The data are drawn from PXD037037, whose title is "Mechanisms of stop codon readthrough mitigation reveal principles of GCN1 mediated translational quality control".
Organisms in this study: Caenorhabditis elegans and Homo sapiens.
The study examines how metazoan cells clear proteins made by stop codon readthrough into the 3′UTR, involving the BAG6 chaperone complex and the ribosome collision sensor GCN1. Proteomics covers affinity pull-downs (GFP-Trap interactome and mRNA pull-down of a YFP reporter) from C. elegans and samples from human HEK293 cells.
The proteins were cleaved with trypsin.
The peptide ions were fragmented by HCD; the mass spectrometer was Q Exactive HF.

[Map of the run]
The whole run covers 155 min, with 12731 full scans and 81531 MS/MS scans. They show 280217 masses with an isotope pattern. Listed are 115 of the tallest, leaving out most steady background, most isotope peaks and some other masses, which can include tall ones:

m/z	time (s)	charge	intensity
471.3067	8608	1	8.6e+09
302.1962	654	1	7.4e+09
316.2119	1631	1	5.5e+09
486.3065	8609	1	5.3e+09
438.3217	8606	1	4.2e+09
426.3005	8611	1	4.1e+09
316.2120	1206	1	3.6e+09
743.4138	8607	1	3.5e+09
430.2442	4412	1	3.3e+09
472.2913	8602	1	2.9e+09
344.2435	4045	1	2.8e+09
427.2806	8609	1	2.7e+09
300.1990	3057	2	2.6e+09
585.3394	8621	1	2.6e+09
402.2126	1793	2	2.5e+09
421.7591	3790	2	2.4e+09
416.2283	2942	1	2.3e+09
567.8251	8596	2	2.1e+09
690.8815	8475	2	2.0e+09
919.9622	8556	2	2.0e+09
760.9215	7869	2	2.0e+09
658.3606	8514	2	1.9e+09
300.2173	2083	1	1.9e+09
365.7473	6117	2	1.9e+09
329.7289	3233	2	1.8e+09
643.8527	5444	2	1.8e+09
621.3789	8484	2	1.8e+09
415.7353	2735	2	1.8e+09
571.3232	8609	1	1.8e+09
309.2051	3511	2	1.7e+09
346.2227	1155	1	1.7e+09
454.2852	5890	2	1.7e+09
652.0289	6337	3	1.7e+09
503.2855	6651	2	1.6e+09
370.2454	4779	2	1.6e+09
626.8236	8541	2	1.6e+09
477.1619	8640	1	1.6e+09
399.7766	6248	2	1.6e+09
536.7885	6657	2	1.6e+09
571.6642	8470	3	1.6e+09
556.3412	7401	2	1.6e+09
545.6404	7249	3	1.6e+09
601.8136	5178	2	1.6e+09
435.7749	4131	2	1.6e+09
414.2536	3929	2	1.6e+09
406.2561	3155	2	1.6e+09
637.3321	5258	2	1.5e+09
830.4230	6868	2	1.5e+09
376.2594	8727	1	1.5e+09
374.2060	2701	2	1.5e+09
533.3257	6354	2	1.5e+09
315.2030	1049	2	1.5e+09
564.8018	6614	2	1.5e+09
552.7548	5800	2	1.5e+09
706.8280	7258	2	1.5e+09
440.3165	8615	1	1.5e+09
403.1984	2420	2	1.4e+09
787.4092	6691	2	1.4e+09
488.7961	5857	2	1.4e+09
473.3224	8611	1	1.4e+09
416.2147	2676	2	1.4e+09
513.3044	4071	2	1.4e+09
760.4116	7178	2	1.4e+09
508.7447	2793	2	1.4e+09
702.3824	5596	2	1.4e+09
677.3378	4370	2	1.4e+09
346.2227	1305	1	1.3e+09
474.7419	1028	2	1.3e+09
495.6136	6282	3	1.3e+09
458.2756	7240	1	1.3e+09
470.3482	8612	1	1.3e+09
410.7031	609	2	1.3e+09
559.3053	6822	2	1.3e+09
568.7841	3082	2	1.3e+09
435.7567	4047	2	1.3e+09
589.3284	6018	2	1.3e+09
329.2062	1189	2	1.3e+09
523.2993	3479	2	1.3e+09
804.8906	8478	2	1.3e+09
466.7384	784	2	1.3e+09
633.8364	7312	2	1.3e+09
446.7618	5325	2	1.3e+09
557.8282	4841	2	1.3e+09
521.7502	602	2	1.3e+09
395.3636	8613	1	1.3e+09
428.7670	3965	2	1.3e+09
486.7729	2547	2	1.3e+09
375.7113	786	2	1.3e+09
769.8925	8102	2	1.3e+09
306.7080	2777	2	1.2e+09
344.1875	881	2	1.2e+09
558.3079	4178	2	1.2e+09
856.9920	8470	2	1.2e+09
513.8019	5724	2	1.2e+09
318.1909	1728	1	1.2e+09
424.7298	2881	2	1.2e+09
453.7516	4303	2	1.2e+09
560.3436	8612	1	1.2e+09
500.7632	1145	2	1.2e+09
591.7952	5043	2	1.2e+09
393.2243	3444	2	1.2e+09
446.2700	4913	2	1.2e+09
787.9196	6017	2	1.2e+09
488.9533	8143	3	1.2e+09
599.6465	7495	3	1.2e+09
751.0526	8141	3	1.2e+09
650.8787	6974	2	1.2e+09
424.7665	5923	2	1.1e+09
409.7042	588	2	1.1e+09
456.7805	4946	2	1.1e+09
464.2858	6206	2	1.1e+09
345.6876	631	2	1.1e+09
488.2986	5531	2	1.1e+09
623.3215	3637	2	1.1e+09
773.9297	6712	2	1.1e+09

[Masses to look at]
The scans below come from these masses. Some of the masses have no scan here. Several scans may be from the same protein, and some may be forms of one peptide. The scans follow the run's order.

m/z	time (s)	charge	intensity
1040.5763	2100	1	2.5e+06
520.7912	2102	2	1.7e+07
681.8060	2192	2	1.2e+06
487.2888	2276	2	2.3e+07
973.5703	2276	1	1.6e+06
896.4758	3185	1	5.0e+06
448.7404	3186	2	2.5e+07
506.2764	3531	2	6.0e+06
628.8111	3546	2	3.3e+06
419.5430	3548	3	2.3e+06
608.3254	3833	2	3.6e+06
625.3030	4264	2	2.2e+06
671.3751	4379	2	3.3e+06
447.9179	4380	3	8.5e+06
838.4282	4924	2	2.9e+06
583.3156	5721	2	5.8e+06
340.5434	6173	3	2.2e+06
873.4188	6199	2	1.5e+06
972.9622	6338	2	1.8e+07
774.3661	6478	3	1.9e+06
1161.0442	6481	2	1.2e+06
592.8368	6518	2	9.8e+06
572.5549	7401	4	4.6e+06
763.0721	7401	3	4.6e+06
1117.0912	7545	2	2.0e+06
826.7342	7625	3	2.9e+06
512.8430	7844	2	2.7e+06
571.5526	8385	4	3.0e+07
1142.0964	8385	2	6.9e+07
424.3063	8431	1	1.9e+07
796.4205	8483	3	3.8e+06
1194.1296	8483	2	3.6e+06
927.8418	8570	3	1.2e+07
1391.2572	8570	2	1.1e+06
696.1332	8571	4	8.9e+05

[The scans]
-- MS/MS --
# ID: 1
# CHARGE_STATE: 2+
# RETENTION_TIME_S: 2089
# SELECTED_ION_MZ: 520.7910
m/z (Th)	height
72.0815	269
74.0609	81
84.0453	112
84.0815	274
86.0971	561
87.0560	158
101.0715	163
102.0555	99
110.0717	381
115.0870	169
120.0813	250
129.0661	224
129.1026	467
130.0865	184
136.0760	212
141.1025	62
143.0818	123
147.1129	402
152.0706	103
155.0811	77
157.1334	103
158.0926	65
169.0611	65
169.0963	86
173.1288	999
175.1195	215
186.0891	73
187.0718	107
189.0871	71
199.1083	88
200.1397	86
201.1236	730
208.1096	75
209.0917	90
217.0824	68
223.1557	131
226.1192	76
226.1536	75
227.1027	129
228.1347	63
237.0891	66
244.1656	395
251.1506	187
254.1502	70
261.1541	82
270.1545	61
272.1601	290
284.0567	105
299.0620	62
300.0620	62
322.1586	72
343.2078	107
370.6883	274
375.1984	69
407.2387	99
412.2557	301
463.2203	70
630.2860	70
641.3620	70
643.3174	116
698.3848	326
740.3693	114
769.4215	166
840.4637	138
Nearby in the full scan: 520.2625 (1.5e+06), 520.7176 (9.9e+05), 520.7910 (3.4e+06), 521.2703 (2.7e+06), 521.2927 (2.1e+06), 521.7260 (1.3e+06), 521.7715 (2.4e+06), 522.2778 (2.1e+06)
Fragment ions:
- 147.1129: y1+ +K
- 244.1656: y2+ +P
- 412.2557: y4+ +PA
- 641.3620: y7+ +GAT
- 698.3848: y8+ +G
- 769.4215: y9+ +A
- 840.4637: y10+ +A
- 201.1236: b2+ +SL
- 272.1601: b3+ +A
- 129.1026: y1-H2O+
- 130.0865: y1-NH3+
- 226.1536: y2-H2O+
- 254.1502: b3-H2O+
- 173.1288: a2+
- 101.0715: internal AG-CO
- 115.0870: internal AA-CO
- 129.0661: internal AG
- 141.1025: internal PA-CO
- 143.0818: internal AA
- 169.0963: internal PA
- 186.0891: internal AGG
- 199.1083: internal TP
- 74.0609: immonium T
- 84.0815: immonium K-NH3
- 86.0971: immonium L/I
Putative IDs: {"SLAAGGATPAPK": 0.99}
From: Ribosomal L1 domain-containing protein (CELE_F53F4.11, Q20720)

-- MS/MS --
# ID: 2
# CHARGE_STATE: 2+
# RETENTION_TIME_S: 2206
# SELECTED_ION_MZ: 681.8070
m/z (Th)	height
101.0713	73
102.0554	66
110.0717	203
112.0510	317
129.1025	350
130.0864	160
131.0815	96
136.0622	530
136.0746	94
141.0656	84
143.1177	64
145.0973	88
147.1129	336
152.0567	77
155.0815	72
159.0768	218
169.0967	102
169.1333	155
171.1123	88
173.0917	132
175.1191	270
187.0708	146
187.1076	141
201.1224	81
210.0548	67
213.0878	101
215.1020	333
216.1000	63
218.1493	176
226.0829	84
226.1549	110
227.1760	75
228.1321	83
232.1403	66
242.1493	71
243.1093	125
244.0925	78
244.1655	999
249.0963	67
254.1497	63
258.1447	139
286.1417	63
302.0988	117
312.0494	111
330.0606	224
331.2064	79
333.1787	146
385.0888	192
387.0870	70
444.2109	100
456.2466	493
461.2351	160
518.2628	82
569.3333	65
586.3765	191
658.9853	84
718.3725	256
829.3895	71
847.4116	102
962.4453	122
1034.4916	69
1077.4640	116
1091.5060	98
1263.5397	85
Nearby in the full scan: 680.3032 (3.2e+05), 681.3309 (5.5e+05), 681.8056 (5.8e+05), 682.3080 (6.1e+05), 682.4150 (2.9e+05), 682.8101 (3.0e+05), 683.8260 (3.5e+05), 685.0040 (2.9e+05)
Fragment ions:
- 147.1129: y1+ +K
- 218.1493: y2+ +A
- 333.1787: y3+ +D
- 461.2351: y4+ +Q
- 718.3725: y7+ +GSI
- 847.4116: y8+ +E
- 962.4453: y9+ +D
- 1077.4640: y10+ +D
- 1263.5397: y12+ +N(deam)A
- 215.1020: b2+ +VN(deam)
- 286.1417: b3+ +A
- 129.1025: y1-H2O+
- 130.0864: y1-NH3+
- 201.1224: y2-NH3+
- 444.2109: y4-NH3+
- 829.3895: y8-H2O+
- 187.1076: a2+
- 258.1447: a3+
- 302.0988: internal N(deam)AD
- 101.0713: immonium Q
- 102.0554: immonium E
Putative IDs: {"VN(deam)ADDEGSIQDAK": 0.99}
From: Ribosomal L1 domain-containing protein (CELE_F53F4.11, Q20720)

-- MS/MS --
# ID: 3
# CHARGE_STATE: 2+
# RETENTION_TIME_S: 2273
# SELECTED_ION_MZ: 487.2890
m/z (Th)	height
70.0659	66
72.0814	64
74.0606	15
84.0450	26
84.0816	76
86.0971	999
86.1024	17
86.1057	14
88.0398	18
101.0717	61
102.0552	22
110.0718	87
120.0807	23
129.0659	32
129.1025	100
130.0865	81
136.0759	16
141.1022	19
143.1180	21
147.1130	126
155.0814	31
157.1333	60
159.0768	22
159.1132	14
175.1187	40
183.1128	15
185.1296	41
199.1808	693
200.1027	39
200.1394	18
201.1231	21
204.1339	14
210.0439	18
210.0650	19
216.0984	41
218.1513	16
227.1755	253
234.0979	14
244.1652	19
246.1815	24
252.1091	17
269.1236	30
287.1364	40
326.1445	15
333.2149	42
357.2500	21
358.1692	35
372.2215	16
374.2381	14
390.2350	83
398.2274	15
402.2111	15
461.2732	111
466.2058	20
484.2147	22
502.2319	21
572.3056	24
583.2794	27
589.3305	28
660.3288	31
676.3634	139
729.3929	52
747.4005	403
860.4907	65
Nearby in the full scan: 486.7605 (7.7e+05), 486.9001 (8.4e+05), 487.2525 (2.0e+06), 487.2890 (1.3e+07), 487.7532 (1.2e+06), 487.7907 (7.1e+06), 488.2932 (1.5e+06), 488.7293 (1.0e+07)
Fragment ions:
- 147.1130: y1+ +K
- 246.1815: y2+ +V
- 333.2149: y3+ +S
- 390.2350: y4+ +G
- 461.2732: y5+ +A
- 589.3305: y6+ +Q
- 676.3634: y7+ +S
- 747.4005: y8+ +A
- 860.4907: y9+ +L
- 227.1755: b2+ +LL
- 129.1025: y1-H2O+
- 130.0865: y1-NH3+
- 372.2215: y4-H2O+
- 572.3056: y6-NH3+
- 729.3929: y8-H2O+
- 199.1808: a2+
- 129.0659: internal AG
- 157.1333: internal LA-CO
- 159.0768: internal AS
- 185.1296: internal LA
- 200.1027: internal QA
- 216.0984: internal SQ
- 269.1236: internal ASQ-H2O
- 287.1364: internal ASQ
- 72.0814: immonium V
- 84.0450: immonium Q-NH3
- 84.0816: immonium K-NH3
- 86.0971: immonium L/I
- 101.0717: immonium Q
Putative IDs: {"LLASQAGSVK": 0.99}
From: Aminomethyltransferase (gcst-1, Q22968)

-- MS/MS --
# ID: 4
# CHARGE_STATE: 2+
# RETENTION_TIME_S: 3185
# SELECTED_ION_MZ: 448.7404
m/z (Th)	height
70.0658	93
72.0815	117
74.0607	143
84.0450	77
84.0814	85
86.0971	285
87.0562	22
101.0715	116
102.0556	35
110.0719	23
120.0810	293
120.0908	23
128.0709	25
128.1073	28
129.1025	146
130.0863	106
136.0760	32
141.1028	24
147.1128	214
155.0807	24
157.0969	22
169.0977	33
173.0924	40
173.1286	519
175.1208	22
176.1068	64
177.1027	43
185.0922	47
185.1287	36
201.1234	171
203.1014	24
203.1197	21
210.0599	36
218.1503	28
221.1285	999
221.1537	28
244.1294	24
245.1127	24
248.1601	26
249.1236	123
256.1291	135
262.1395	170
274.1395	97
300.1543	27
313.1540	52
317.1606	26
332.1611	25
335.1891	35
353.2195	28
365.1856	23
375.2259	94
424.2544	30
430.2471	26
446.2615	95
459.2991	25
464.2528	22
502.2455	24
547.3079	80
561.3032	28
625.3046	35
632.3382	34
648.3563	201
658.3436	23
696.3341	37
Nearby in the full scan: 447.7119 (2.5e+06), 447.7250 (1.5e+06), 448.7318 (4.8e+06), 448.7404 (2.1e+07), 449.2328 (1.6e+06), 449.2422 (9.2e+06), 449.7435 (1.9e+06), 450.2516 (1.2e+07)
Fragment ions:
- 147.1128: y1+ +K
- 262.1395: y2+ +D
- 375.2259: y3+ +L
- 446.2615: y4+ +A
- 547.3079: y5+ +T
- 648.3563: y6+ +T
- 249.1236: b2+ +TF
- 129.1025: y1-H2O+
- 130.0863: y1-NH3+
- 244.1294: y2-H2O+
- 245.1127: y2-NH3+
- 332.1611: b3-H2O+
- 74.0607: a1+
- 221.1285: a2+
- 155.0807: internal TA-H2O
- 173.0924: internal TA
- 185.0922: internal TT-H2O
- 185.1287: internal AL
- 203.1014: internal TT
- 256.1291: internal TTA-H2O
- 274.1395: internal TTA
- 300.1543: internal ALD
- 84.0814: immonium K-NH3
- 86.0971: immonium L/I
- 120.0810: immonium F
Putative IDs: {"TFTTALDK": 0.99}
From: Aldehyde dehydrogenase (alh-4, A0A486WWU7)

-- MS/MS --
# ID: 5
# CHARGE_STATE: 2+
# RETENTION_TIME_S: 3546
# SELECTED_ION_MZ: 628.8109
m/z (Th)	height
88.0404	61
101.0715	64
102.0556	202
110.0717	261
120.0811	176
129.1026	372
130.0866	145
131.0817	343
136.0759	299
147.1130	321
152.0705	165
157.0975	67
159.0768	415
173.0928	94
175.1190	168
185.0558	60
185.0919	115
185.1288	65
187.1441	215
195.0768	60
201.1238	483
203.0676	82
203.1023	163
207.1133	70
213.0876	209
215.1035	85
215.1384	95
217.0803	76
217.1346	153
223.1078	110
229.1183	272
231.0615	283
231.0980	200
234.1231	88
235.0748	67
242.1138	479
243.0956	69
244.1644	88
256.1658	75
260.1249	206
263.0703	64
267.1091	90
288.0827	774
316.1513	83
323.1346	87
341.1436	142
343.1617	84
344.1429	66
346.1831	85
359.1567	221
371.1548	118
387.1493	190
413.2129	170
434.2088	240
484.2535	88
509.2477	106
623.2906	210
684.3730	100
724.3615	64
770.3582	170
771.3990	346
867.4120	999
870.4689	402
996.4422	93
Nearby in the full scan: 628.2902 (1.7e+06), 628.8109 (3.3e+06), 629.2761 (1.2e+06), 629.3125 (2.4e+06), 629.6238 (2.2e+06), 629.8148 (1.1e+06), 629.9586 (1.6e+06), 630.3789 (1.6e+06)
Fragment ions:
- 147.1130: y1+ +K
- 413.2129: y3+ +HE
- 484.2535: y4+ +A
- 684.3730: y6+ +SL
- 771.3990: y7+ +S
- 870.4689: y8+ +V
- 231.0615: b2+ +DD
- 288.0827: b3+ +G
- 387.1493: b4+ +V
- 129.1026: y1-H2O+
- 130.0866: y1-NH3+
- 88.0404: a1+
- 203.0676: a2+
- 359.1567: a4+
- 256.1658: internal GVV
- 102.0556: immonium E
- 110.0717: immonium H
Putative IDs: {"DDGVVSSLAHEK": 0.99}
From: THO complex subunit 2 (CELE_T21B10.3, Q22624)
Probably co-isolated: SATEPFNYNGR [z=2] - b2+ 159.0768, y1+ 175.1190, b3+ 260.1249, y3+ 346.1831, y4+ 509.2477, y5+ 623.2906, y6+ 770.3582, y7+ 867.4120

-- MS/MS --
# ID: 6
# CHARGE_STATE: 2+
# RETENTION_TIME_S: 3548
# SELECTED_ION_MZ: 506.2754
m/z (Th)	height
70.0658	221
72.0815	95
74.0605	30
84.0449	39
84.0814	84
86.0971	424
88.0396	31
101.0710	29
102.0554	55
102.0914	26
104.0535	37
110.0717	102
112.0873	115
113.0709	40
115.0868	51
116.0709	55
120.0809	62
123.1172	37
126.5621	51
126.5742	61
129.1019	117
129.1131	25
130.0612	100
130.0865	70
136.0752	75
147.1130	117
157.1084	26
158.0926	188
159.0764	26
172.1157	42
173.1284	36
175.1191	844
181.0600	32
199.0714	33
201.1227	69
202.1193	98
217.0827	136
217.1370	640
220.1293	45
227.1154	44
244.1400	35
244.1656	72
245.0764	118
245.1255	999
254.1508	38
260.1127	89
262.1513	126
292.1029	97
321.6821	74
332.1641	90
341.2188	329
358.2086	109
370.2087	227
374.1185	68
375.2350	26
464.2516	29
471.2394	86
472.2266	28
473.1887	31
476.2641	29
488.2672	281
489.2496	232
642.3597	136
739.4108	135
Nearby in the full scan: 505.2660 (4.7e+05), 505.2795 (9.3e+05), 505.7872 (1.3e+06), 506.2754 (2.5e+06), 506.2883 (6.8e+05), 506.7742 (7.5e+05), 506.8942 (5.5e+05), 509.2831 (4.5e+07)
Fragment ions:
- 147.1130: y1+ +K
- 244.1656: y2+ +P
- 341.2188: y3+ +P
- 245.0764: b2+ +DE
- 374.1185: b3+ +E
- 473.1887: b4+ +V
- 129.1019: y1-H2O+
- 130.0865: y1-NH3+
- 375.2350: y7-H2O++
- 88.0396: a1+
- 217.0827: a2+
- 70.0658: immonium P
- 72.0815: immonium V
- 84.0449: immonium E-H2O
- 84.0814: immonium K-NH3
- 102.0554: immonium E
Putative IDs: {"DEEVVVPPK": 0.90}
From: Ribosomal L1 domain-containing protein (CELE_F53F4.11, Q20720)

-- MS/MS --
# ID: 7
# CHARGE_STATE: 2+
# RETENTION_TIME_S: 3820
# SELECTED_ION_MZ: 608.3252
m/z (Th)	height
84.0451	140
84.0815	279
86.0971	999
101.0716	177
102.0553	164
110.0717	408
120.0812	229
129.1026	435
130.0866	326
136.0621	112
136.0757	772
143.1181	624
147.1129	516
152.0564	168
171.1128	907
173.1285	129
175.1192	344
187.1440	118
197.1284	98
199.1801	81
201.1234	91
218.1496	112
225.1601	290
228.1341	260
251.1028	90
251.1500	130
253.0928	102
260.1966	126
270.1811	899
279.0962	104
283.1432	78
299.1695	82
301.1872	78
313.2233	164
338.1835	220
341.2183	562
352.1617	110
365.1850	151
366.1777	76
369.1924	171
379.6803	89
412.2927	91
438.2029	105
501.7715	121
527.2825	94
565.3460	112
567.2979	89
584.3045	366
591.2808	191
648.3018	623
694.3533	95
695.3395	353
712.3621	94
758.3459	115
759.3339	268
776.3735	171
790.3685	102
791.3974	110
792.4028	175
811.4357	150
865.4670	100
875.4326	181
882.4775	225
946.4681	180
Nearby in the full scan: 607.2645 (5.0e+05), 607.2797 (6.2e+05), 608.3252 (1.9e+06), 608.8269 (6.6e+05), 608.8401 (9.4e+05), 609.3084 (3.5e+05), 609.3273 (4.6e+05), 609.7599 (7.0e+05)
Fragment ions:
- 147.1129: y1+ +K
- 218.1496: y2+ +A
- 365.1850: y3+ +M(ox)
- 591.2808: y5+ +PE
- 648.3018: y6+ +G
- 875.4326: y8+ +VQ
- 946.4681: y9+ +A
- 171.1128: b2+ +GL
- 270.1811: b3+ +V
- 341.2183: b4+ +A
- 129.1026: y1-H2O+
- 130.0866: y1-NH3+
- 201.1234: y2-NH3+
- 301.1872: y3-CH4SO+
- 527.2825: y5-CH4SO+
- 584.3045: y6-CH4SO+
- 712.3621: y7-CH4SO+
- 758.3459: y7-H2O+
- 759.3339: y7-NH3+
- 379.6803: y7-H2O++
- 811.4357: y8-CH4SO+
- 143.1181: a2+
- 313.2233: a4+
- 228.1341: internal VQ
- 299.1695: internal AVQ
- 84.0451: immonium E-H2O
- 84.0815: immonium K-NH3
- 86.0971: immonium L/I
- 101.0716: immonium Q
- 102.0553: immonium E
Putative IDs: {"GLVAVQGPEM(ox)AK": 0.99}
From: Aminomethyltransferase (gcst-1, Q22968)

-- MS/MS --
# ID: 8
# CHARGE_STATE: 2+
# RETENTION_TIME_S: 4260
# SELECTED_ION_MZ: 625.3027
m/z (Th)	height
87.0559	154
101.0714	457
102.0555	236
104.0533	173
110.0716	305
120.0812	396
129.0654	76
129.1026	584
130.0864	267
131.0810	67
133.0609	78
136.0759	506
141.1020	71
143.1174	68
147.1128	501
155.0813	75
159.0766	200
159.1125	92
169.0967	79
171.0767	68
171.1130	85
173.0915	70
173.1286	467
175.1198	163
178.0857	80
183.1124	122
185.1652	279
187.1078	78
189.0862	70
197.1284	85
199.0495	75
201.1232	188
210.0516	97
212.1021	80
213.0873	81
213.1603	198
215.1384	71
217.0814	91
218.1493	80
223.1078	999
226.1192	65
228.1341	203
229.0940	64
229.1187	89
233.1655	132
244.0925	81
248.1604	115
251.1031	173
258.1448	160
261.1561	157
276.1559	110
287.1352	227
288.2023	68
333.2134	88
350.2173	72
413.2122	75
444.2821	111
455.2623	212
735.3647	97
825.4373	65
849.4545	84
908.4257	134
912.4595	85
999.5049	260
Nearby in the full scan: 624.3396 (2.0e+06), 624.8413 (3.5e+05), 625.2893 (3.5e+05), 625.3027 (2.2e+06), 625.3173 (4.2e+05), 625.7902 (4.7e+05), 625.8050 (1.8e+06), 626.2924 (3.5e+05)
Fragment ions:
- 147.1128: y1+ +K
- 333.2134: y3+ +SV
- 825.4373: y7+
- 999.5049: y9+ +SS
- 251.1031: b2+ +SY
- 129.1026: y1-H2O+
- 130.0864: y1-NH3+
- 223.1078: a2+
- 102.0555: immonium E
- 136.0759: immonium Y
Putative IDs: {"SYSSSYLESVK": 0.99}
From: THO complex subunit 2 (CELE_T21B10.3, Q22624)

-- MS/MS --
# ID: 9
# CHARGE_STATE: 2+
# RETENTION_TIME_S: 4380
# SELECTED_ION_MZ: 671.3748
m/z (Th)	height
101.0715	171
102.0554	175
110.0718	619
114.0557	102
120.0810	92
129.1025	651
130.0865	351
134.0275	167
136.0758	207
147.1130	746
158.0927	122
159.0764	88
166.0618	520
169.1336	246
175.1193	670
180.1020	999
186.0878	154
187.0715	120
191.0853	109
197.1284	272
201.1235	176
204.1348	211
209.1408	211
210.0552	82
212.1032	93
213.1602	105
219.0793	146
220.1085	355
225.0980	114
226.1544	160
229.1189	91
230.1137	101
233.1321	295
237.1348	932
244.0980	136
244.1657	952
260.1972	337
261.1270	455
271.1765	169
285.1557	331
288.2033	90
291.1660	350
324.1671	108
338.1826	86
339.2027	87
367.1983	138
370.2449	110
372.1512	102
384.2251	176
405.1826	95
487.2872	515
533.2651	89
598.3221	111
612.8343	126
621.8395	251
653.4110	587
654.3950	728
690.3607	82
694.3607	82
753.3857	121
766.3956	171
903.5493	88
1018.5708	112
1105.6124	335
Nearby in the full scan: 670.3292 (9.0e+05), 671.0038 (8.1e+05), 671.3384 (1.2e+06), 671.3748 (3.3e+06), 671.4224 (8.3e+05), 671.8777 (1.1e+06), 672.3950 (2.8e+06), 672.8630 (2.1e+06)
Fragment ions:
- 147.1130: y1+ +K
- 260.1972: y2+ +L
- 903.5493: y9+
- 1018.5708: y10+ +N(deam)
- 1105.6124: y11+ +S
- 621.8395: y12++ +H
- 237.1348: b2+ +VH
- 324.1671: b3+ +S
- 598.3221: b12++
- 129.1025: y1-H2O+
- 130.0865: y1-NH3+
- 612.8343: y12-H2O++
- 533.2651: b11-NH3++
- 209.1408: a2+
- 110.0718: immonium H
Putative IDs: {"VHSN(deam)GAITSTILK": 0.98}
From: Protein tfg-1 (tfg-1, Q9U1W1)

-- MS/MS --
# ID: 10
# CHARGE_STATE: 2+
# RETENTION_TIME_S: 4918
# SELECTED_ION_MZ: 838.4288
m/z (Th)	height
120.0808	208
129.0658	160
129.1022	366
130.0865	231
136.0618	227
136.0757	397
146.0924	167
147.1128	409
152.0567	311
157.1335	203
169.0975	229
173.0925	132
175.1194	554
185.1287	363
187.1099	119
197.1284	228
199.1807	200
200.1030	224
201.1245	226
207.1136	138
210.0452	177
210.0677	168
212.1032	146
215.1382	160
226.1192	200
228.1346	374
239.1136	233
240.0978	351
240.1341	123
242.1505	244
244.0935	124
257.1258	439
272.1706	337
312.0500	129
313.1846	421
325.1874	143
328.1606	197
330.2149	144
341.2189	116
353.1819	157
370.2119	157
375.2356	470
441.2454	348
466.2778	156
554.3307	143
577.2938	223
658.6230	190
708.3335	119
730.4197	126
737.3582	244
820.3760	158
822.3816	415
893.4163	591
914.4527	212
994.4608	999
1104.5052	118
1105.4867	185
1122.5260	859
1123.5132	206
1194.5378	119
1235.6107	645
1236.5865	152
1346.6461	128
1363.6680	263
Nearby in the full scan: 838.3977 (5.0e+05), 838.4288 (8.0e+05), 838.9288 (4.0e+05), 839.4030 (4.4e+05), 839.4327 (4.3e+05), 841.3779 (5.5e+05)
Fragment ions:
- 175.1194: y1+ +R
- 375.2356: y3+ +SI
- 577.2938: y5+ +SD
- 708.3335: y6+ +M
- 822.3816: y7+ +N
- 893.4163: y8+ +A
- 994.4608: y9+ +T
- 1122.5260: y10+ +Q
- 1235.6107: y11+ +L
- 1363.6680: y12+ +Q
- 185.1287: b2+ +LA
- 313.1846: b3+ +Q
- 441.2454: b4+ +Q
- 554.3307: b5+ +L
- 1104.5052: y10-H2O+
- 1105.4867: y10-NH3+
- 1346.6461: y12-NH3+
- 737.3582: y13-H2O++
- 157.1335: a2+
- 173.0925: internal TA
- 200.1030: internal AQ
- 201.1245: internal SI
- 242.1505: internal QL
- 257.1258: internal QQ
- 328.1606: internal AQQ
- 370.2119: internal QQL
Putative IDs: {"LAQQLQTANMSDSIR": 0.99}
From: Cullin-associated NEDD8-dissociated protein 1 (cand-1, G5ED41)

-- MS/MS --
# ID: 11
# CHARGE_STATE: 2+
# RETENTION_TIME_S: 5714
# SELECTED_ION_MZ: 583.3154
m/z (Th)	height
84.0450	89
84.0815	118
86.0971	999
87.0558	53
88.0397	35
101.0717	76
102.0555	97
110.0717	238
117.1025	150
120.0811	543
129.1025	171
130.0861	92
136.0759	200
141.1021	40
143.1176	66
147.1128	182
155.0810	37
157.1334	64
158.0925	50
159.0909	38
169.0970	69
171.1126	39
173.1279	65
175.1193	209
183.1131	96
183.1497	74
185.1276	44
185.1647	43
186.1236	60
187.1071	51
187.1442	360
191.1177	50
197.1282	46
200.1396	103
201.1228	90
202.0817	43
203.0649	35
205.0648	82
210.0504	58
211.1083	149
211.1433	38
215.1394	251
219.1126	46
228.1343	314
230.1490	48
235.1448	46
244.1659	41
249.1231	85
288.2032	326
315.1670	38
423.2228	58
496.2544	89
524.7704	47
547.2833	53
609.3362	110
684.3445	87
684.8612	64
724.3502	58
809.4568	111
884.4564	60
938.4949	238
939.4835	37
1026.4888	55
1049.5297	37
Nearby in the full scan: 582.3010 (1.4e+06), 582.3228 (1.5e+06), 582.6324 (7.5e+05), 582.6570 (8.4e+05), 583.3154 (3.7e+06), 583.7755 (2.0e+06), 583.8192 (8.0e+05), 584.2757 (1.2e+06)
Fragment ions:
- 175.1193: y1+ +R
- 496.2544: y4+ +SSF
- 609.3362: y5+ +I
- 809.4568: y7+ +SI
- 938.4949: y8+ +E
- 228.1343: b2+ +VQ
- 158.0925: y1-NH3+
- 1049.5297: y9-NH3+
- 524.7704: y9-H2O++
- 211.1083: b2-NH3+
- 200.1396: a2+
- 173.1279: internal SI-CO
- 183.1131: internal SI-H2O
- 201.1228: internal SI
- 84.0450: immonium E-H2O
- 86.0971: immonium L/I
- 101.0717: immonium Q
- 102.0555: immonium E
- 120.0811: immonium F
Putative IDs: {"VQESIISSFR": 0.99}
From: Translation initiation factor eIF2B subunit alpha (ZK1098.4, P34604)

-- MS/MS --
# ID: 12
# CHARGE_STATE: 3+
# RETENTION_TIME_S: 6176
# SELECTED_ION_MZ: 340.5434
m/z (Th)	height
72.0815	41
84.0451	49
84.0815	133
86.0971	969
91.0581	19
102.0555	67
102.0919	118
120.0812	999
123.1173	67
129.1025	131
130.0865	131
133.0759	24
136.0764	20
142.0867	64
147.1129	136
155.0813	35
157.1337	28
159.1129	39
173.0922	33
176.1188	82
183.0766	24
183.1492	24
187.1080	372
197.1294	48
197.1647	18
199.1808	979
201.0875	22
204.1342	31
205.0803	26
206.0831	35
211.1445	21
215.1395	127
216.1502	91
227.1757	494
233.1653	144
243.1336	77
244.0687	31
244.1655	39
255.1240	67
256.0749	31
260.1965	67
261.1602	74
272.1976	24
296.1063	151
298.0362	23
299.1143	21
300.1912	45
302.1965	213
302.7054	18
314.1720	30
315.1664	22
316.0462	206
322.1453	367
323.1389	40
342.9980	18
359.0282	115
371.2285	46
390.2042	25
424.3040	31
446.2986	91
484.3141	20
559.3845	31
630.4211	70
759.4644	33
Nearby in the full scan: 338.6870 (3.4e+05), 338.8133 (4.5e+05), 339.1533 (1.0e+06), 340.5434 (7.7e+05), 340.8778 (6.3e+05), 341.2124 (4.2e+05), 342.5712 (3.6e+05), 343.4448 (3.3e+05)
Fragment ions:
- 147.1129: y1+ +K
- 260.1965: y2+ +I
- 446.2986: y3+ +K(cm)
- 559.3845: y4+ +I
- 630.4211: y5+ +A
- 759.4644: y6+ +E
- 261.1602: b2+ +FL
- 390.2042: b3+ +E
- 129.1025: y1-H2O+
- 130.0865: y1-NH3+
- 215.1395: y3-NH3++
- 371.2285: y6-H2O++
- 233.1653: a2+
- 314.1720: internal LEA
- 484.3141: internal AIK(cm)I
- 84.0451: immonium E-H2O
- 84.0815: immonium K-NH3
- 86.0971: immonium L/I
- 102.0555: immonium E
- 120.0812: immonium F
Putative IDs: {"FLEAIK(cm)IK": 0.75}
From: Cytochrome c oxidase subunit 5A, mitochondrial (cox-5A, P55954), if the peptide is right

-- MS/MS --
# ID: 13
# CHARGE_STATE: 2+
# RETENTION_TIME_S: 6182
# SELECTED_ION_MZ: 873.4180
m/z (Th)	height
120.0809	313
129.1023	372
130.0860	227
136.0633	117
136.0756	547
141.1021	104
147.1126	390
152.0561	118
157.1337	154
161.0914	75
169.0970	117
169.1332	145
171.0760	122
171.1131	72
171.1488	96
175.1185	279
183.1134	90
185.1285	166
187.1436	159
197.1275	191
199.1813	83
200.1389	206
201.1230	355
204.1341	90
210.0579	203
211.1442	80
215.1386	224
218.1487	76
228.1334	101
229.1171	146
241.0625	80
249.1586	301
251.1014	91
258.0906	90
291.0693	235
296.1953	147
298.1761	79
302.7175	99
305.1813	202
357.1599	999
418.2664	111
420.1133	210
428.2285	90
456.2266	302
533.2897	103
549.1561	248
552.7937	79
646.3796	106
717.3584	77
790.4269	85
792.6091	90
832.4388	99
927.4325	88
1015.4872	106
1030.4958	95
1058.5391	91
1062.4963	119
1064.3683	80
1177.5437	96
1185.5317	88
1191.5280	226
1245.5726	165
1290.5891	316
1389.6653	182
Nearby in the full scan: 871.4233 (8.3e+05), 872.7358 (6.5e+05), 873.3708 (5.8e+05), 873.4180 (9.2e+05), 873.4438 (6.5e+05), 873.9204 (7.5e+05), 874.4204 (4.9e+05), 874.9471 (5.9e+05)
Fragment ions:
- 147.1126: y1+ +K
- 218.1487: y2+ +A
- 305.1813: y3+ +S
- 418.2664: y4+ +I
- 533.2897: y5+ +D
- 646.3796: y6+ +I
- 832.4388: y8+ +AD
- 1062.4963: y10+ +DD
- 1191.5280: y11+ +E
- 1290.5891: y12+ +V
- 1389.6653: y13+ +V
- 258.0906: b2+ +C(cam)P
- 357.1599: b3+ +V
- 456.2266: b4+ +V
- 129.1023: y1-H2O+
- 130.0860: y1-NH3+
- 200.1389: y2-H2O+
- 201.1230: y2-NH3+
- 428.2285: a4+
- 296.1953: internal PVV
Putative IDs: {"C(cam)PVVVEDDADIDISAK": 0.99}
From: Aldehyde dehydrogenase (alh-4, A0A486WWU7)

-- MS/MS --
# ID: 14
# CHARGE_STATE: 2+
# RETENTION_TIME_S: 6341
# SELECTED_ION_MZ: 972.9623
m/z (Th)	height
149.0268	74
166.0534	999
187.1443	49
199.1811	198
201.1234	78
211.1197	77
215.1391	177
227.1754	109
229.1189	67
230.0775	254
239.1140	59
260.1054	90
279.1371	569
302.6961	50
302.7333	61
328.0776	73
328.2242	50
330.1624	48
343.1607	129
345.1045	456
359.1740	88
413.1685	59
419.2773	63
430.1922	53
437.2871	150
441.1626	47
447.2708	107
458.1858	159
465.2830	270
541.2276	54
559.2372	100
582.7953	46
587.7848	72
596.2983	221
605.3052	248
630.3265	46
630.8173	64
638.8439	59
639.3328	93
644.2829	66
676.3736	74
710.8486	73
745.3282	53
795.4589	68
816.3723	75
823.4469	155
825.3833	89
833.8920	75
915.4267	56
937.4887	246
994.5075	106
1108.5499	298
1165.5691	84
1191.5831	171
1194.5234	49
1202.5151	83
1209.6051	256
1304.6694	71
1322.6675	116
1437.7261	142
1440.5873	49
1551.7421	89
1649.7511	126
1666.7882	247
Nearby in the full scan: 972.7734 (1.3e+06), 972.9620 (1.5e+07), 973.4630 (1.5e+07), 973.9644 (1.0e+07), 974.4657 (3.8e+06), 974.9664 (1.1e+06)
Fragment ions:
- 166.0534: y1+ +M(ox)
- 279.1371: y2+ +I
- 227.1754: b2+ +II
- 328.2242: b3+ +T
- 465.2830: b4+ +H
- 676.3736: b6+ +PN
- 823.4469: b7+ +F
- 937.4887: b8+ +N
- 994.5075: b9+ +G
- 1108.5499: b10+ +N
- 1209.6051: b11+ +T
- 605.3052: b11++
- 1322.6675: b12+ +L
- 1437.7261: b13+ +D
- 1551.7421: b14+ +N
- 1666.7882: b15+ +D
- 833.8920: b15++
- 215.1391: y2-CH4SO+
- 559.2372: y5-CH4SO+
- 447.2708: b4-H2O+
- 1191.5831: b11-H2O+
- 596.2983: b11-H2O++
- 1304.6694: b12-H2O+
- 710.8486: b13-NH3++
- 1649.7511: b15-NH3+
- 825.3833: b15-NH3++
- 199.1811: a2+
- 437.2871: a4+
- 201.1234: internal LD-CO
- 211.1197: internal TH-CO
- 229.1189: internal LD
- 230.0775: internal DN
- 239.1140: internal TH
- 343.1607: internal LDN
- 345.1045: internal DND
- 359.1740: internal PNF
- 458.1858: internal LDND
- 644.2829: internal PNFNGN
Putative IDs: {"IITHPNFNGNTLDNDIM(ox)": 0.99}
From: Trypsin (P00761, Sus scrofa), a common contaminant

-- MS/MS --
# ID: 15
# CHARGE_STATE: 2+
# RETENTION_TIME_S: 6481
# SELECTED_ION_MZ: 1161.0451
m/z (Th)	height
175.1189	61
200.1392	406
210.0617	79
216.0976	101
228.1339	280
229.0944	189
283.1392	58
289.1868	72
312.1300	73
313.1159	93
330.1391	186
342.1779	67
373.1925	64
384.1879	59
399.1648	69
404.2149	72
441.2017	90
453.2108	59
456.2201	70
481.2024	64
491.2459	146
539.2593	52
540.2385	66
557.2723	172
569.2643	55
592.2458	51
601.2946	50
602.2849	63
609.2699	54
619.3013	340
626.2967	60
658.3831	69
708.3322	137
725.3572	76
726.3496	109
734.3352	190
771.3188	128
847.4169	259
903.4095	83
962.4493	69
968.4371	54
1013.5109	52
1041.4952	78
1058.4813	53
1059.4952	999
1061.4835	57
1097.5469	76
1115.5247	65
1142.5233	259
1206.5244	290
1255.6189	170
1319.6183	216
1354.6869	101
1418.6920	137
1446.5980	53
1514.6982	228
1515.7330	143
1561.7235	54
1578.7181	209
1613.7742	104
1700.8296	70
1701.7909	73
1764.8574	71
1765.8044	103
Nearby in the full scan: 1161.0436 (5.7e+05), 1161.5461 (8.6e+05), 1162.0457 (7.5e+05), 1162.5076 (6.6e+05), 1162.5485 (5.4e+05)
Fragment ions:
- 289.1868: y3+ +AAK
- 404.2149: y4+ +D
- 491.2459: y5+ +S
- 619.3013: y6+ +Q
- 734.3352: y7+ +D
- 847.4169: y8+ +L
- 962.4493: y9+ +D
- 1059.4952: y10+ +P
- 1206.5244: y11+ +M(ox)
- 1319.6183: y12+ +I
- 1418.6920: y13+ +V
- 1578.7181: y14+ +C(cam)
- 228.1339: b2+ +NI
- 342.1779: b3+ +N
- 456.2201: b4+ +N
- 557.2723: b5+ +T
- 903.4095: b8+ +SVC(cam)
- 601.2946: y6-H2O+
- 602.2849: y6-NH3+
- 1041.4952: y10-H2O+
- 1255.6189: y12-CH4SO+
- 1354.6869: y13-CH4SO+
- 1700.8296: y16-CH4SO+
- 539.2593: b5-H2O+
- 540.2385: b5-NH3+
- 626.2967: b6-H2O+
- 725.3572: b7-H2O+
- 726.3496: b7-NH3+
- 1097.5469: b10-H2O+
- 200.1392: a2+
- 216.0976: internal NT
- 229.0944: internal NN
- 312.1300: internal NNT-H2O
- 330.1391: internal NNT
- 373.1925: internal C(cam)VI
- 441.2017: internal PDLD
Putative IDs: {"NINNTSVC(cam)VIM(ox)PDLDQSDAAK": 0.99}
From: Ribosomal L1 domain-containing protein (CELE_F53F4.11, Q20720)

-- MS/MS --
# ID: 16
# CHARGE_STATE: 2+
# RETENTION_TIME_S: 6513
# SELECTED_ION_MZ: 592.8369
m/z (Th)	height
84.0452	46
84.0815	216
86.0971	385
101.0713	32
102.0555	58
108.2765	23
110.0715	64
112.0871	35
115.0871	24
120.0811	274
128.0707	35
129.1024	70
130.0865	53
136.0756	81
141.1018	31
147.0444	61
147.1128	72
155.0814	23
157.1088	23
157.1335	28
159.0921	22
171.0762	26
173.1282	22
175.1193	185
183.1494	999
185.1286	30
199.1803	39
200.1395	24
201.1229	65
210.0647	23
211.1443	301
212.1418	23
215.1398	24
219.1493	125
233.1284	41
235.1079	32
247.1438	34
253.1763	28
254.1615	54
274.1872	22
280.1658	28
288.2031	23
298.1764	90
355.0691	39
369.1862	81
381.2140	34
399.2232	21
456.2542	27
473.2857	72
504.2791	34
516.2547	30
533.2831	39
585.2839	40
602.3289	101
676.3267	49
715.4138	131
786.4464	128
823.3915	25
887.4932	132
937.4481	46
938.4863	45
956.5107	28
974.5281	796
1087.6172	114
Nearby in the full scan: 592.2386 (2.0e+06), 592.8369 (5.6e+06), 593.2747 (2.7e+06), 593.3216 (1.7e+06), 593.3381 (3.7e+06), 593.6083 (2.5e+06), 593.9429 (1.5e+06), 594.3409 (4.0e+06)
Fragment ions:
- 175.1193: y1+ +R
- 288.2031: y2+ +L
- 473.2857: y4+ +NA
- 602.3289: y5+ +E
- 715.4138: y6+ +I
- 786.4464: y7+ +A
- 887.4932: y8+ +T
- 974.5281: y9+ +S
- 1087.6172: y10+ +I
- 211.1443: b2+ +PI
- 298.1764: b3+ +S
- 399.2232: b4+ +T
- 157.1088: y1-H2O+
- 456.2542: y4-NH3+
- 956.5107: y9-H2O+
- 280.1658: b3-H2O+
- 381.2140: b4-H2O+
- 183.1494: a2+
- 157.1335: internal AI-CO
- 173.1282: internal IS-CO
- 185.1286: internal AI
- 201.1229: internal IS
- 84.0452: immonium E-H2O
- 86.0971: immonium L/I
- 102.0555: immonium E
- 112.0871: immonium R-NH3
Putative IDs: {"PISTAIENALR": 0.99}
From: Ribosomal L1 domain-containing protein (CELE_F53F4.11, Q20720)

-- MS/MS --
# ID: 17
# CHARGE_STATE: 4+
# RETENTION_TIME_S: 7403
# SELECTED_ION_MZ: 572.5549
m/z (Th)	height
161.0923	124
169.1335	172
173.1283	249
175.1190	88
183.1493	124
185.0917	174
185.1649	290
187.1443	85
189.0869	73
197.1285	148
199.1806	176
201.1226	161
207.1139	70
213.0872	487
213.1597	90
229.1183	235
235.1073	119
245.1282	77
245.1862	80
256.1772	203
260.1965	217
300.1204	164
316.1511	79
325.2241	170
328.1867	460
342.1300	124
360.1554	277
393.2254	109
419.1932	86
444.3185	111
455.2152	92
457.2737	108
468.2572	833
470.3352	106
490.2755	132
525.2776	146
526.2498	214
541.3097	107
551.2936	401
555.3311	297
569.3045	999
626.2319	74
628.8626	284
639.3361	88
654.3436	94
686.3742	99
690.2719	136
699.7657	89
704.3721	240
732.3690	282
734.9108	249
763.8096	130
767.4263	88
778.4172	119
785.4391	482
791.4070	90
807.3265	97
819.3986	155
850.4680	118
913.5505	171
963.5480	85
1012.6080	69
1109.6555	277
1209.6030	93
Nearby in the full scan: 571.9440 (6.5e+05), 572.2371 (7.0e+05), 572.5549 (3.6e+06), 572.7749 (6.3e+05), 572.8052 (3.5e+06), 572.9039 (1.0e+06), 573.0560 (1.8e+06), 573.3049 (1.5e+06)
Fragment ions:
- 260.1965: y2+ +IK
- 444.3185: y4+ +LA
- 785.4391: y7+ +PED
- 393.2254: y7++
- 913.5505: y8+ +K
- 457.2737: y8++
- 1012.6080: y9+ +V
- 1109.6555: y10+ +P
- 555.3311: y10++
- 628.8626: y11++ +F
- 686.3742: y12++ +D
- 734.9108: y13++ +P
- 490.2755: y13+++
- 778.4172: y14++ +S
- 256.1772: b2+ +RV
- 468.2572: b4+ +PD
- 569.3045: b5+ +T
- 732.3690: b6+ +Y
- 819.3986: b7+ +S
- 767.4263: y7-H2O+
- 551.2936: b5-H2O+
- 791.4070: b14-H2O++
- 541.3097: a5+
- 704.3721: a6+
- 169.1335: internal VP-CO
- 185.0917: internal SP
- 197.1285: internal VP
- 201.1226: internal DL-CO
- 213.0872: internal PD
- 229.1183: internal DL
- 245.1282: internal FP
- 300.1204: internal SPD
- 325.2241: internal PVK
- 342.1300: internal PED
- 360.1554: internal PDF
- 455.2152: internal PEDL
- 526.2498: internal PEDLA
- 639.3361: internal PEDLAI
Putative IDs: {"RVPDTYSPDFPVKPEDLAIK": 0.99}
From: Cullin-associated NEDD8-dissociated protein 1 (cand-1, G5ED41)

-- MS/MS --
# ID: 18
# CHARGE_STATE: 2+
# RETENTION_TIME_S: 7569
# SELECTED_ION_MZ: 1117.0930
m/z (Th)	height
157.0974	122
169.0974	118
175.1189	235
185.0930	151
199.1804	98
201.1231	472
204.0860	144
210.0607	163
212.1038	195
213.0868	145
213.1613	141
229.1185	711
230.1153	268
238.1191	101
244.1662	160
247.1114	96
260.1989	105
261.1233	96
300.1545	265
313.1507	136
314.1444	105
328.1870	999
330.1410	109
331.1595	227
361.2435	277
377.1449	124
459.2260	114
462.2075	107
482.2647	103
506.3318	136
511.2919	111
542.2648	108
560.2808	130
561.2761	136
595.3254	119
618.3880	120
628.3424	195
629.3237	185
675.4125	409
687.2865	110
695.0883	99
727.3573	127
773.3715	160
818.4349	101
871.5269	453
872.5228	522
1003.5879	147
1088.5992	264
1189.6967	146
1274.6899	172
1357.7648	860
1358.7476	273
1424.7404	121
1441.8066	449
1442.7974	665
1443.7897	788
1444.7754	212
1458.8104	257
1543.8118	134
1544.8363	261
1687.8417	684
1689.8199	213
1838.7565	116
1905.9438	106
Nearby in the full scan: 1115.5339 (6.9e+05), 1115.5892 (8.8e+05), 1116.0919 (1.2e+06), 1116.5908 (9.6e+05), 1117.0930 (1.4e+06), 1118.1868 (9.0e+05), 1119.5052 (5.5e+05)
Fragment ions:
- 260.1989: y2+ +IK
- 361.2435: y3+ +T
- 618.3880: y6+ +GTV
- 675.4125: y7+ +G
- 1003.5879: y11+
- 1189.6967: y13+ +SV
- 300.1545: b3+ +ADI
Putative IDs: {"ADIVMTQTPSSVSAAVGGTVTIK": 0.75}

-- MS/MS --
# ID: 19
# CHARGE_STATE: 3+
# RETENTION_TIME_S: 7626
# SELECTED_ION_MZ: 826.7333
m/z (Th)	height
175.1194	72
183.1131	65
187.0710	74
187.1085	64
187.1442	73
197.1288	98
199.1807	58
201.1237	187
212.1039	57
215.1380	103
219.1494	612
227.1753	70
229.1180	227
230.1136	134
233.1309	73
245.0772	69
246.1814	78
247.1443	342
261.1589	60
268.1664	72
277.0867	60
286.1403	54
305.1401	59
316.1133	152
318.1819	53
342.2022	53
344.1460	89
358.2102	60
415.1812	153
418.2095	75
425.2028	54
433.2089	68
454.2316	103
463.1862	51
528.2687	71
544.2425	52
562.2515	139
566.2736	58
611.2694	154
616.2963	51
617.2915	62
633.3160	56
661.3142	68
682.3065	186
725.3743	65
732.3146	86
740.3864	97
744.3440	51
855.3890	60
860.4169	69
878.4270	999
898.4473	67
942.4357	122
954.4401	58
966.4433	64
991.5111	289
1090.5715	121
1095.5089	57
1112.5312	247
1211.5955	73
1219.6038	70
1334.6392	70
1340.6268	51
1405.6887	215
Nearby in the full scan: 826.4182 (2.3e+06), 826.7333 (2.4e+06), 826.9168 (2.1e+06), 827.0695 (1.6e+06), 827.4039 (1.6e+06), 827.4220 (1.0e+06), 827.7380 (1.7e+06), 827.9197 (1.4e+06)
Fragment ions:
- 246.1814: y2+ +VK
- 855.3890: y7+
- 942.4357: y8+ +S
- 528.2687: y9++ +L
- 1112.5312: y10+ +G
- 1211.5955: y11+ +V
- 1340.6268: y12+ +E
- 744.3440: y13++ +M(ox)
- 954.4401: y17++
- 229.1180: b2+ +ID
- 342.2022: b3+ +I
- 991.5111: b9+
- 1095.5089: y10-NH3+
- 1405.6887: b13-H2O+
- 201.1237: a2+
- 286.1403: internal EVG
- 463.1862: internal SVM(ox)E
Putative IDs: {"IDITQFSSVM(ox)EVGLSDQNHDVK": 0.99}
From: Cullin-associated NEDD8-dissociated protein 1 (cand-1, G5ED41)
Probably co-isolated: FVADEVIPVAGEYDK [z=2] - b2+ 247.1443, b3+ 318.1819, y3+ 425.2028, b4+ 433.2089, b5+ 562.2515, y5+ 611.2694, b6+ 661.3142, y6+ 682.3065, y8+ 878.4270, y10+ 1090.5715, y12+ 1334.6392

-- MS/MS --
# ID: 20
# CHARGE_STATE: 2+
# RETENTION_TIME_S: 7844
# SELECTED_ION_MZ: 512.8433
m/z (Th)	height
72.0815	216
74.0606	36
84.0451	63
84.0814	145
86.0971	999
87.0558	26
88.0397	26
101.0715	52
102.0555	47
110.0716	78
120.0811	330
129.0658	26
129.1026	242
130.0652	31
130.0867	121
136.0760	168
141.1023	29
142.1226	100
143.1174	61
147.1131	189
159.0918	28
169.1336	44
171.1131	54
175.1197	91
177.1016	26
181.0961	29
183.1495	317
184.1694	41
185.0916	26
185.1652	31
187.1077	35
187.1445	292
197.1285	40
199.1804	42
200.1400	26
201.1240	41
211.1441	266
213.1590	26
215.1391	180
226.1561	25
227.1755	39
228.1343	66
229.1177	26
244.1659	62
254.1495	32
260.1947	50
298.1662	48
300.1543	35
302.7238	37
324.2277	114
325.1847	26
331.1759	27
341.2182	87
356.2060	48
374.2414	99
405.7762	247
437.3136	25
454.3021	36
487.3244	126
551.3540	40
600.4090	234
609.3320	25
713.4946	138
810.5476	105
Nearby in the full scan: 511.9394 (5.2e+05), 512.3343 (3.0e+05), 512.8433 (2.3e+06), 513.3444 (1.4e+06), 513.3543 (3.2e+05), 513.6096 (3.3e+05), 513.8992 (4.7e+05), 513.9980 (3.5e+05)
Fragment ions:
- 147.1131: y1+ +K
- 260.1947: y2+ +L
- 374.2414: y3+ +N
- 487.3244: y4+ +I
- 244.1659: y4++
- 600.4090: y5+ +I
- 713.4946: y6+ +L
- 810.5476: y7+ +P
- 405.7762: y7++
- 215.1391: b2+ +IT
- 129.1026: y1-H2O+
- 130.0867: y1-NH3+
- 197.1285: b2-H2O+
- 187.1445: a2+
- 183.1495: internal PL-CO
- 199.1804: internal LI-CO
- 200.1400: internal IN-CO
- 211.1441: internal PL
- 227.1755: internal LI
- 228.1343: internal IN
- 324.2277: internal PLI
- 341.2182: internal IIN
- 437.3136: internal PLII
- 454.3021: internal LIIN
- 551.3540: internal PLIIN
- 74.0606: immonium T
- 84.0814: immonium K-NH3
- 86.0971: immonium L/I
- 87.0558: immonium N
Putative IDs: {"ITPLIINLK": 0.98}
From: Beta-1,3-galactosyltransferase sqv-2 (sqv-2, Q9N491)

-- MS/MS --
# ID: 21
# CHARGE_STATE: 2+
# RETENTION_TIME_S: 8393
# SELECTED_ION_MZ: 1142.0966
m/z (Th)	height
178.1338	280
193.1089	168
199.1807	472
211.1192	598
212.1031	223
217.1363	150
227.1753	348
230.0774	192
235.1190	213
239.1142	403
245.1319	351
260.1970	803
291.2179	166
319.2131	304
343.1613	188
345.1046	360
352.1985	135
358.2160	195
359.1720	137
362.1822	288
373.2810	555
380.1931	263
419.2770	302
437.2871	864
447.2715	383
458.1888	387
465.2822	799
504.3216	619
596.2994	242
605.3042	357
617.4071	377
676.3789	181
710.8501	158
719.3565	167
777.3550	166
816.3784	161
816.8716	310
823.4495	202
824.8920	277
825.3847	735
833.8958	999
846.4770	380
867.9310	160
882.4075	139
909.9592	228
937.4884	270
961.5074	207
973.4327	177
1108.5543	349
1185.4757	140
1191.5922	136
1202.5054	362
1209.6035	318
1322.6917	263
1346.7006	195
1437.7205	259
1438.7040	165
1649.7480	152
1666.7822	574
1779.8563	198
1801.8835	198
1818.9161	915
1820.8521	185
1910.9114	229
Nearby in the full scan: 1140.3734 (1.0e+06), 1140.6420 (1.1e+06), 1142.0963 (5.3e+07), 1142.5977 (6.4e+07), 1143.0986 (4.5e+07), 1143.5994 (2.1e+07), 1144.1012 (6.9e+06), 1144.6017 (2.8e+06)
Compared with scan 14, this peptide measures about 338.27 Da heavier. Shared peaks include that scan's b8+, b10+, b11+, b11++, b12+, b13+, b15+ and b15++. Moved by the same mass: scan 14's y1+ to 504.3216 (y4+ here), y2+ to 617.4071 (y5+ here).
Fragment ions:
- 260.1970: y2+ +IK
- 373.2810: y3+ +L
- 504.3216: y4+ +M
- 617.4071: y5+ +I
- 846.4770: y7+ +ND
- 961.5074: y8+ +D
- 1346.7006: y12+
- 1818.9161: y16+
- 909.9592: y16++
- 227.1753: b2+ +II
- 465.2822: b4+ +TH
- 676.3789: b6+ +PN
- 823.4495: b7+ +F
- 937.4884: b8+ +N
- 1108.5543: b10+ +GN
- 1209.6035: b11+ +T
- 605.3042: b11++
- 1322.6917: b12+ +L
- 1437.7205: b13+ +D
- 719.3565: b13++
- 1666.7822: b15+ +ND
- 833.8958: b15++
- 1779.8563: b16+ +I
- 1910.9114: b17+ +M
- 1801.8835: y16-NH3+
- 447.2715: b4-H2O+
- 1191.5922: b11-H2O+
- 596.2994: b11-H2O++
- 710.8501: b13-NH3++
- 1649.7480: b15-NH3+
- 824.8920: b15-H2O++
- 825.3847: b15-NH3++
- 199.1807: a2+
- 437.2871: a4+
- 211.1192: internal TH-CO
- 212.1031: internal PN
- 217.1363: internal IM-CO
- 230.0774: internal DN
- 235.1190: internal HP
- 239.1142: internal TH
- 245.1319: internal IM
- 343.1613: internal LDN
- 345.1046: internal DND
- 352.1985: internal ITH
- 358.2160: internal IML
- 359.1720: internal PNF
- 458.1888: internal LDND
Putative IDs: {"IITHPNFNGNTLDNDIMLIK": 0.99}
From: Trypsin (P00761, Sus scrofa), a common contaminant

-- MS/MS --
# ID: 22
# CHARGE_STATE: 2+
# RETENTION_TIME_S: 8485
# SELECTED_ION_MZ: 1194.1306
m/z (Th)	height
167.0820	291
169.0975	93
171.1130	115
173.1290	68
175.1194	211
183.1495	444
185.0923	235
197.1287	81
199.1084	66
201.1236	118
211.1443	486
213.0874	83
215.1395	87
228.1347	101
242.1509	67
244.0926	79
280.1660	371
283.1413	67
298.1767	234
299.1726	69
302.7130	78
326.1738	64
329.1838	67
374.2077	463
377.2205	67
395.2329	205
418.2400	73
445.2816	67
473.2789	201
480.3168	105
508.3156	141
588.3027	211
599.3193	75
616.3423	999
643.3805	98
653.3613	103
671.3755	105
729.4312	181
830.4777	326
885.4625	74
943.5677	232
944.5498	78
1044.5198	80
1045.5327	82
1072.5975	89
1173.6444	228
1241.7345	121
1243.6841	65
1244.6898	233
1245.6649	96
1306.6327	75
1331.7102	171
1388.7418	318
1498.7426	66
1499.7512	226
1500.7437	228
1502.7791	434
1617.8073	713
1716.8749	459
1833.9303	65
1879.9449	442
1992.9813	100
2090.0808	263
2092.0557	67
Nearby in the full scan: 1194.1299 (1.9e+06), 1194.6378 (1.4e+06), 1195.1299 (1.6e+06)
Fragment ions:
- 175.1194: y1+ +R
- 418.2400: y4+ +GSV
- 616.3423: y6+ +PT
- 729.4312: y7+ +L
- 830.4777: y8+ +T
- 943.5677: y9+ +I
- 1072.5975: y10+ +E
- 1173.6444: y11+ +T
- 1244.6898: y12+ +A
- 1331.7102: y13+ +S
- 1388.7418: y14+ +G
- 1502.7791: y15+ +N
- 1617.8073: y16+ +D
- 1716.8749: y17+ +V
- 1879.9449: y18+ +Y
- 2090.0808: y20+ +PI
- 1045.5327: y20++
- 185.0923: b2+ +PS
- 298.1767: b3+ +L
- 395.2329: b4+ +P
- 508.3156: b5+ +I
- 671.3755: b6+ +Y
- 885.4625: b8+ +VD
- 599.3193: y6-NH3+
- 167.0820: b2-H2O+
- 280.1660: b3-H2O+
- 377.2205: b4-H2O+
- 653.3613: b6-H2O+
- 480.3168: a5+
- 643.3805: a6+
- 171.1130: internal PT-CO
- 173.1290: internal SL-CO
- 183.1495: internal LP-CO
- 197.1287: internal IT-H2O
- 199.1084: internal PT
- 201.1236: internal SL
- 211.1443: internal LP
- 215.1395: internal IT
- 374.2077: internal PIY
- 473.2789: internal PIYV
- 588.3027: internal PIYVD
Putative IDs: {"PSLPIYVDNGSATEITLPTGSVR": 0.99}
From: Ribosomal L1 domain-containing protein (CELE_F53F4.11, Q20720)

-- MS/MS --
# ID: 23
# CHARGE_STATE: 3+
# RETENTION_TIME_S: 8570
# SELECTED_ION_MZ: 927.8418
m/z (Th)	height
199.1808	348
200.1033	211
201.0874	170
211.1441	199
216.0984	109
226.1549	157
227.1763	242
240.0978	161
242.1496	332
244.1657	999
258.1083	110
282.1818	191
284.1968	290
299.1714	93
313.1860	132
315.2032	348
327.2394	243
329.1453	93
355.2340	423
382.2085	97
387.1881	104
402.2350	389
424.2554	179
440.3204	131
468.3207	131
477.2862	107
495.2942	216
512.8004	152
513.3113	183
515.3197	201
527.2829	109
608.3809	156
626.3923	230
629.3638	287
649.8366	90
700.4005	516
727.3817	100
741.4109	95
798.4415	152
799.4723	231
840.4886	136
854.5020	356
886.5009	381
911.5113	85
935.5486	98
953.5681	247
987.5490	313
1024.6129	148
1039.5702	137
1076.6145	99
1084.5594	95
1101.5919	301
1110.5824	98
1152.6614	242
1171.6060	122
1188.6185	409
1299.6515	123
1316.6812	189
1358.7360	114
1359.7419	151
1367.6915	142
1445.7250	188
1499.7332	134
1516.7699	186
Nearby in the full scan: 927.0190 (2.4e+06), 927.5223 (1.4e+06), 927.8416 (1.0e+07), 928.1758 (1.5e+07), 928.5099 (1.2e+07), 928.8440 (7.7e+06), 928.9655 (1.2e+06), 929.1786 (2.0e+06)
Fragment ions:
- 244.1657: y2+ +PK
- 315.2032: y3+ +A
- 402.2350: y4+ +S
- 515.3197: y5+ +L
- 629.3638: y6+ +N
- 700.4005: y7+ +A
- 799.4723: y8+ +V
- 886.5009: y9+ +S
- 987.5490: y10+ +T
- 1101.5919: y11+ +N
- 1188.6185: y12+ +S
- 1316.6812: y13+ +Q
- 1445.7250: y14+ +E
- 1516.7699: y15+ +A
- 227.1763: b2+ +LL
- 284.1968: b3+ +G
- 355.2340: b4+ +A
- 468.3207: b5+ +L
- 626.3923: b7+ +SA
- 854.5020: b9+ +LD
- 953.5681: b10+ +V
- 1024.6129: b11+ +A
- 1152.6614: b12+ +Q
- 226.1549: y2-H2O+
- 1084.5594: y11-NH3+
- 1171.6060: y12-NH3+
- 1299.6515: y13-NH3+
- 649.8366: y13-H2O++
- 1499.7332: y15-NH3+
- 608.3809: b7-H2O+
- 935.5486: b10-H2O+
- 199.1808: a2+
- 327.2394: a4+
- 440.3204: a5+
- 200.1033: internal AQ
- 201.0874: internal AE
- 216.0984: internal QS
- 240.0978: internal EQ-H2O
- 242.1496: internal QI
- 258.1083: internal EQ
- 299.1714: internal VAQ
- 313.1860: internal AQI
- 329.1453: internal AEQ
- 387.1881: internal SALD
Putative IDs: {"LLGALSALDVAQIAEQSNTSVANLSAPK": 0.99}
From: Protein tfg-1 (tfg-1, Q9U1W1)

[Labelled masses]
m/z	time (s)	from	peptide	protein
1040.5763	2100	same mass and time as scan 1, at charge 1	SLAAGGATPAPK	Ribosomal L1 domain-containing protein (Q20720)
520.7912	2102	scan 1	SLAAGGATPAPK	Ribosomal L1 domain-containing protein (Q20720)
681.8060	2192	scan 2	VN(deam)ADDEGSIQDAK	Ribosomal L1 domain-containing protein (Q20720)
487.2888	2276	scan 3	LLASQAGSVK	gcst-1
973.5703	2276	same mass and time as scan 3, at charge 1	LLASQAGSVK	gcst-1
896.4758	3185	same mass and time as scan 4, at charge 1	TFTTALDK	alh-4
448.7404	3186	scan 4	TFTTALDK	alh-4
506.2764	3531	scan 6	DEEVVVPPK	Ribosomal L1 domain-containing protein (Q20720)
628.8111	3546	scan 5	DDGVVSSLAHEK	THO complex subunit 2 (Q22624)
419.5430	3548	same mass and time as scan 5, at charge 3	DDGVVSSLAHEK	THO complex subunit 2 (Q22624)
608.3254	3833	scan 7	GLVAVQGPEM(ox)AK	gcst-1
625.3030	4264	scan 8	SYSSSYLESVK	THO complex subunit 2 (Q22624)
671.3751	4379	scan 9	VHSN(deam)GAITSTILK	tfg-1
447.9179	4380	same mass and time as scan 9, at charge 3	VHSN(deam)GAITSTILK	tfg-1
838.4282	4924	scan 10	LAQQLQTANMSDSIR	cand-1
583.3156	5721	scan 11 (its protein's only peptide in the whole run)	VQESIISSFR	ZK1098.4 (rests on one peptide)
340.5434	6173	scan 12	FLEAIK(cm)IK (uncertain)	cox-5A, if the peptide is right
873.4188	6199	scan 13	C(cam)PVVVEDDADIDISAK	alh-4
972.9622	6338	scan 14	IITHPNFNGNTLDNDIM(ox)	Trypsin (P00761) of Sus scrofa, a contaminant
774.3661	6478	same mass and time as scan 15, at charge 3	NINNTSVC(cam)VIM(ox)PDLDQSDAAK	Ribosomal L1 domain-containing protein (Q20720)
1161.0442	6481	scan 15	NINNTSVC(cam)VIM(ox)PDLDQSDAAK	Ribosomal L1 domain-containing protein (Q20720)
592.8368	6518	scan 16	PISTAIENALR	Ribosomal L1 domain-containing protein (Q20720)
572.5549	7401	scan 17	RVPDTYSPDFPVKPEDLAIK	cand-1
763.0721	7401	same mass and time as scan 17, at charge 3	RVPDTYSPDFPVKPEDLAIK	cand-1
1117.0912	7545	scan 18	ADIVMTQTPSSVSAAVGGTVTIK (uncertain)	-
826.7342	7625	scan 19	IDITQFSSVM(ox)EVGLSDQNHDVK	cand-1
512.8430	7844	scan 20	ITPLIINLK	sqv-2
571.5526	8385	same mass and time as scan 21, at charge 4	IITHPNFNGNTLDNDIMLIK	Trypsin (P00761) of Sus scrofa, a contaminant
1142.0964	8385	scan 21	IITHPNFNGNTLDNDIMLIK	Trypsin (P00761) of Sus scrofa, a contaminant
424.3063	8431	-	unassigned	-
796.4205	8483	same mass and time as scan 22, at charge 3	PSLPIYVDNGSATEITLPTGSVR	Ribosomal L1 domain-containing protein (Q20720)
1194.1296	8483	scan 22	PSLPIYVDNGSATEITLPTGSVR	Ribosomal L1 domain-containing protein (Q20720)
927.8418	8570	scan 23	LLGALSALDVAQIAEQSNTSVANLSAPK	tfg-1
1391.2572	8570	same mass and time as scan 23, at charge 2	LLGALSALDVAQIAEQSNTSVANLSAPK	tfg-1
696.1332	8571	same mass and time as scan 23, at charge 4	LLGALSALDVAQIAEQSNTSVANLSAPK	tfg-1

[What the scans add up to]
- Scans 1, 2, 6, 15, 16 and 22: 6 peptides of Ribosomal L1 domain-containing protein (CELE_F53F4.11, Q20720). These scans cover residues 22-30, 43-54, 161-173, 231-251, 340-350 and 411-433 of its 543 residues.
- Scans 3 and 7: 2 peptides of Aminomethyltransferase (gcst-1, Q22968). These scans cover residues 172-183 and 241-250 of its 402 residues.
- Scans 4 and 13: 2 peptides of Aldehyde dehydrogenase (alh-4, A0A486WWU7). These scans cover residues 89-96 and 214-229 of its 495 residues.
- Scans 5 and 8: 2 peptides of THO complex subunit 2 (CELE_T21B10.3, Q22624). These scans cover residues 177-188 and 708-718 of its 1184 residues.
- Scans 9 and 23: 2 peptides of Protein tfg-1 (tfg-1, Q9U1W1). These scans cover residues 2-14 and 115-142 of its 486 residues.
- Scans 10, 17 and 19: 3 peptides of Cullin-associated NEDD8-dissociated protein 1 (cand-1, G5ED41). These scans cover residues 849-863, 876-895 and 1140-1161 of its 1274 residues.
- Scans 14 and 21: 2 peptides of Trypsin (P00761, Sus scrofa), a common contaminant. These scans cover residues 78-97 of its 231 residues.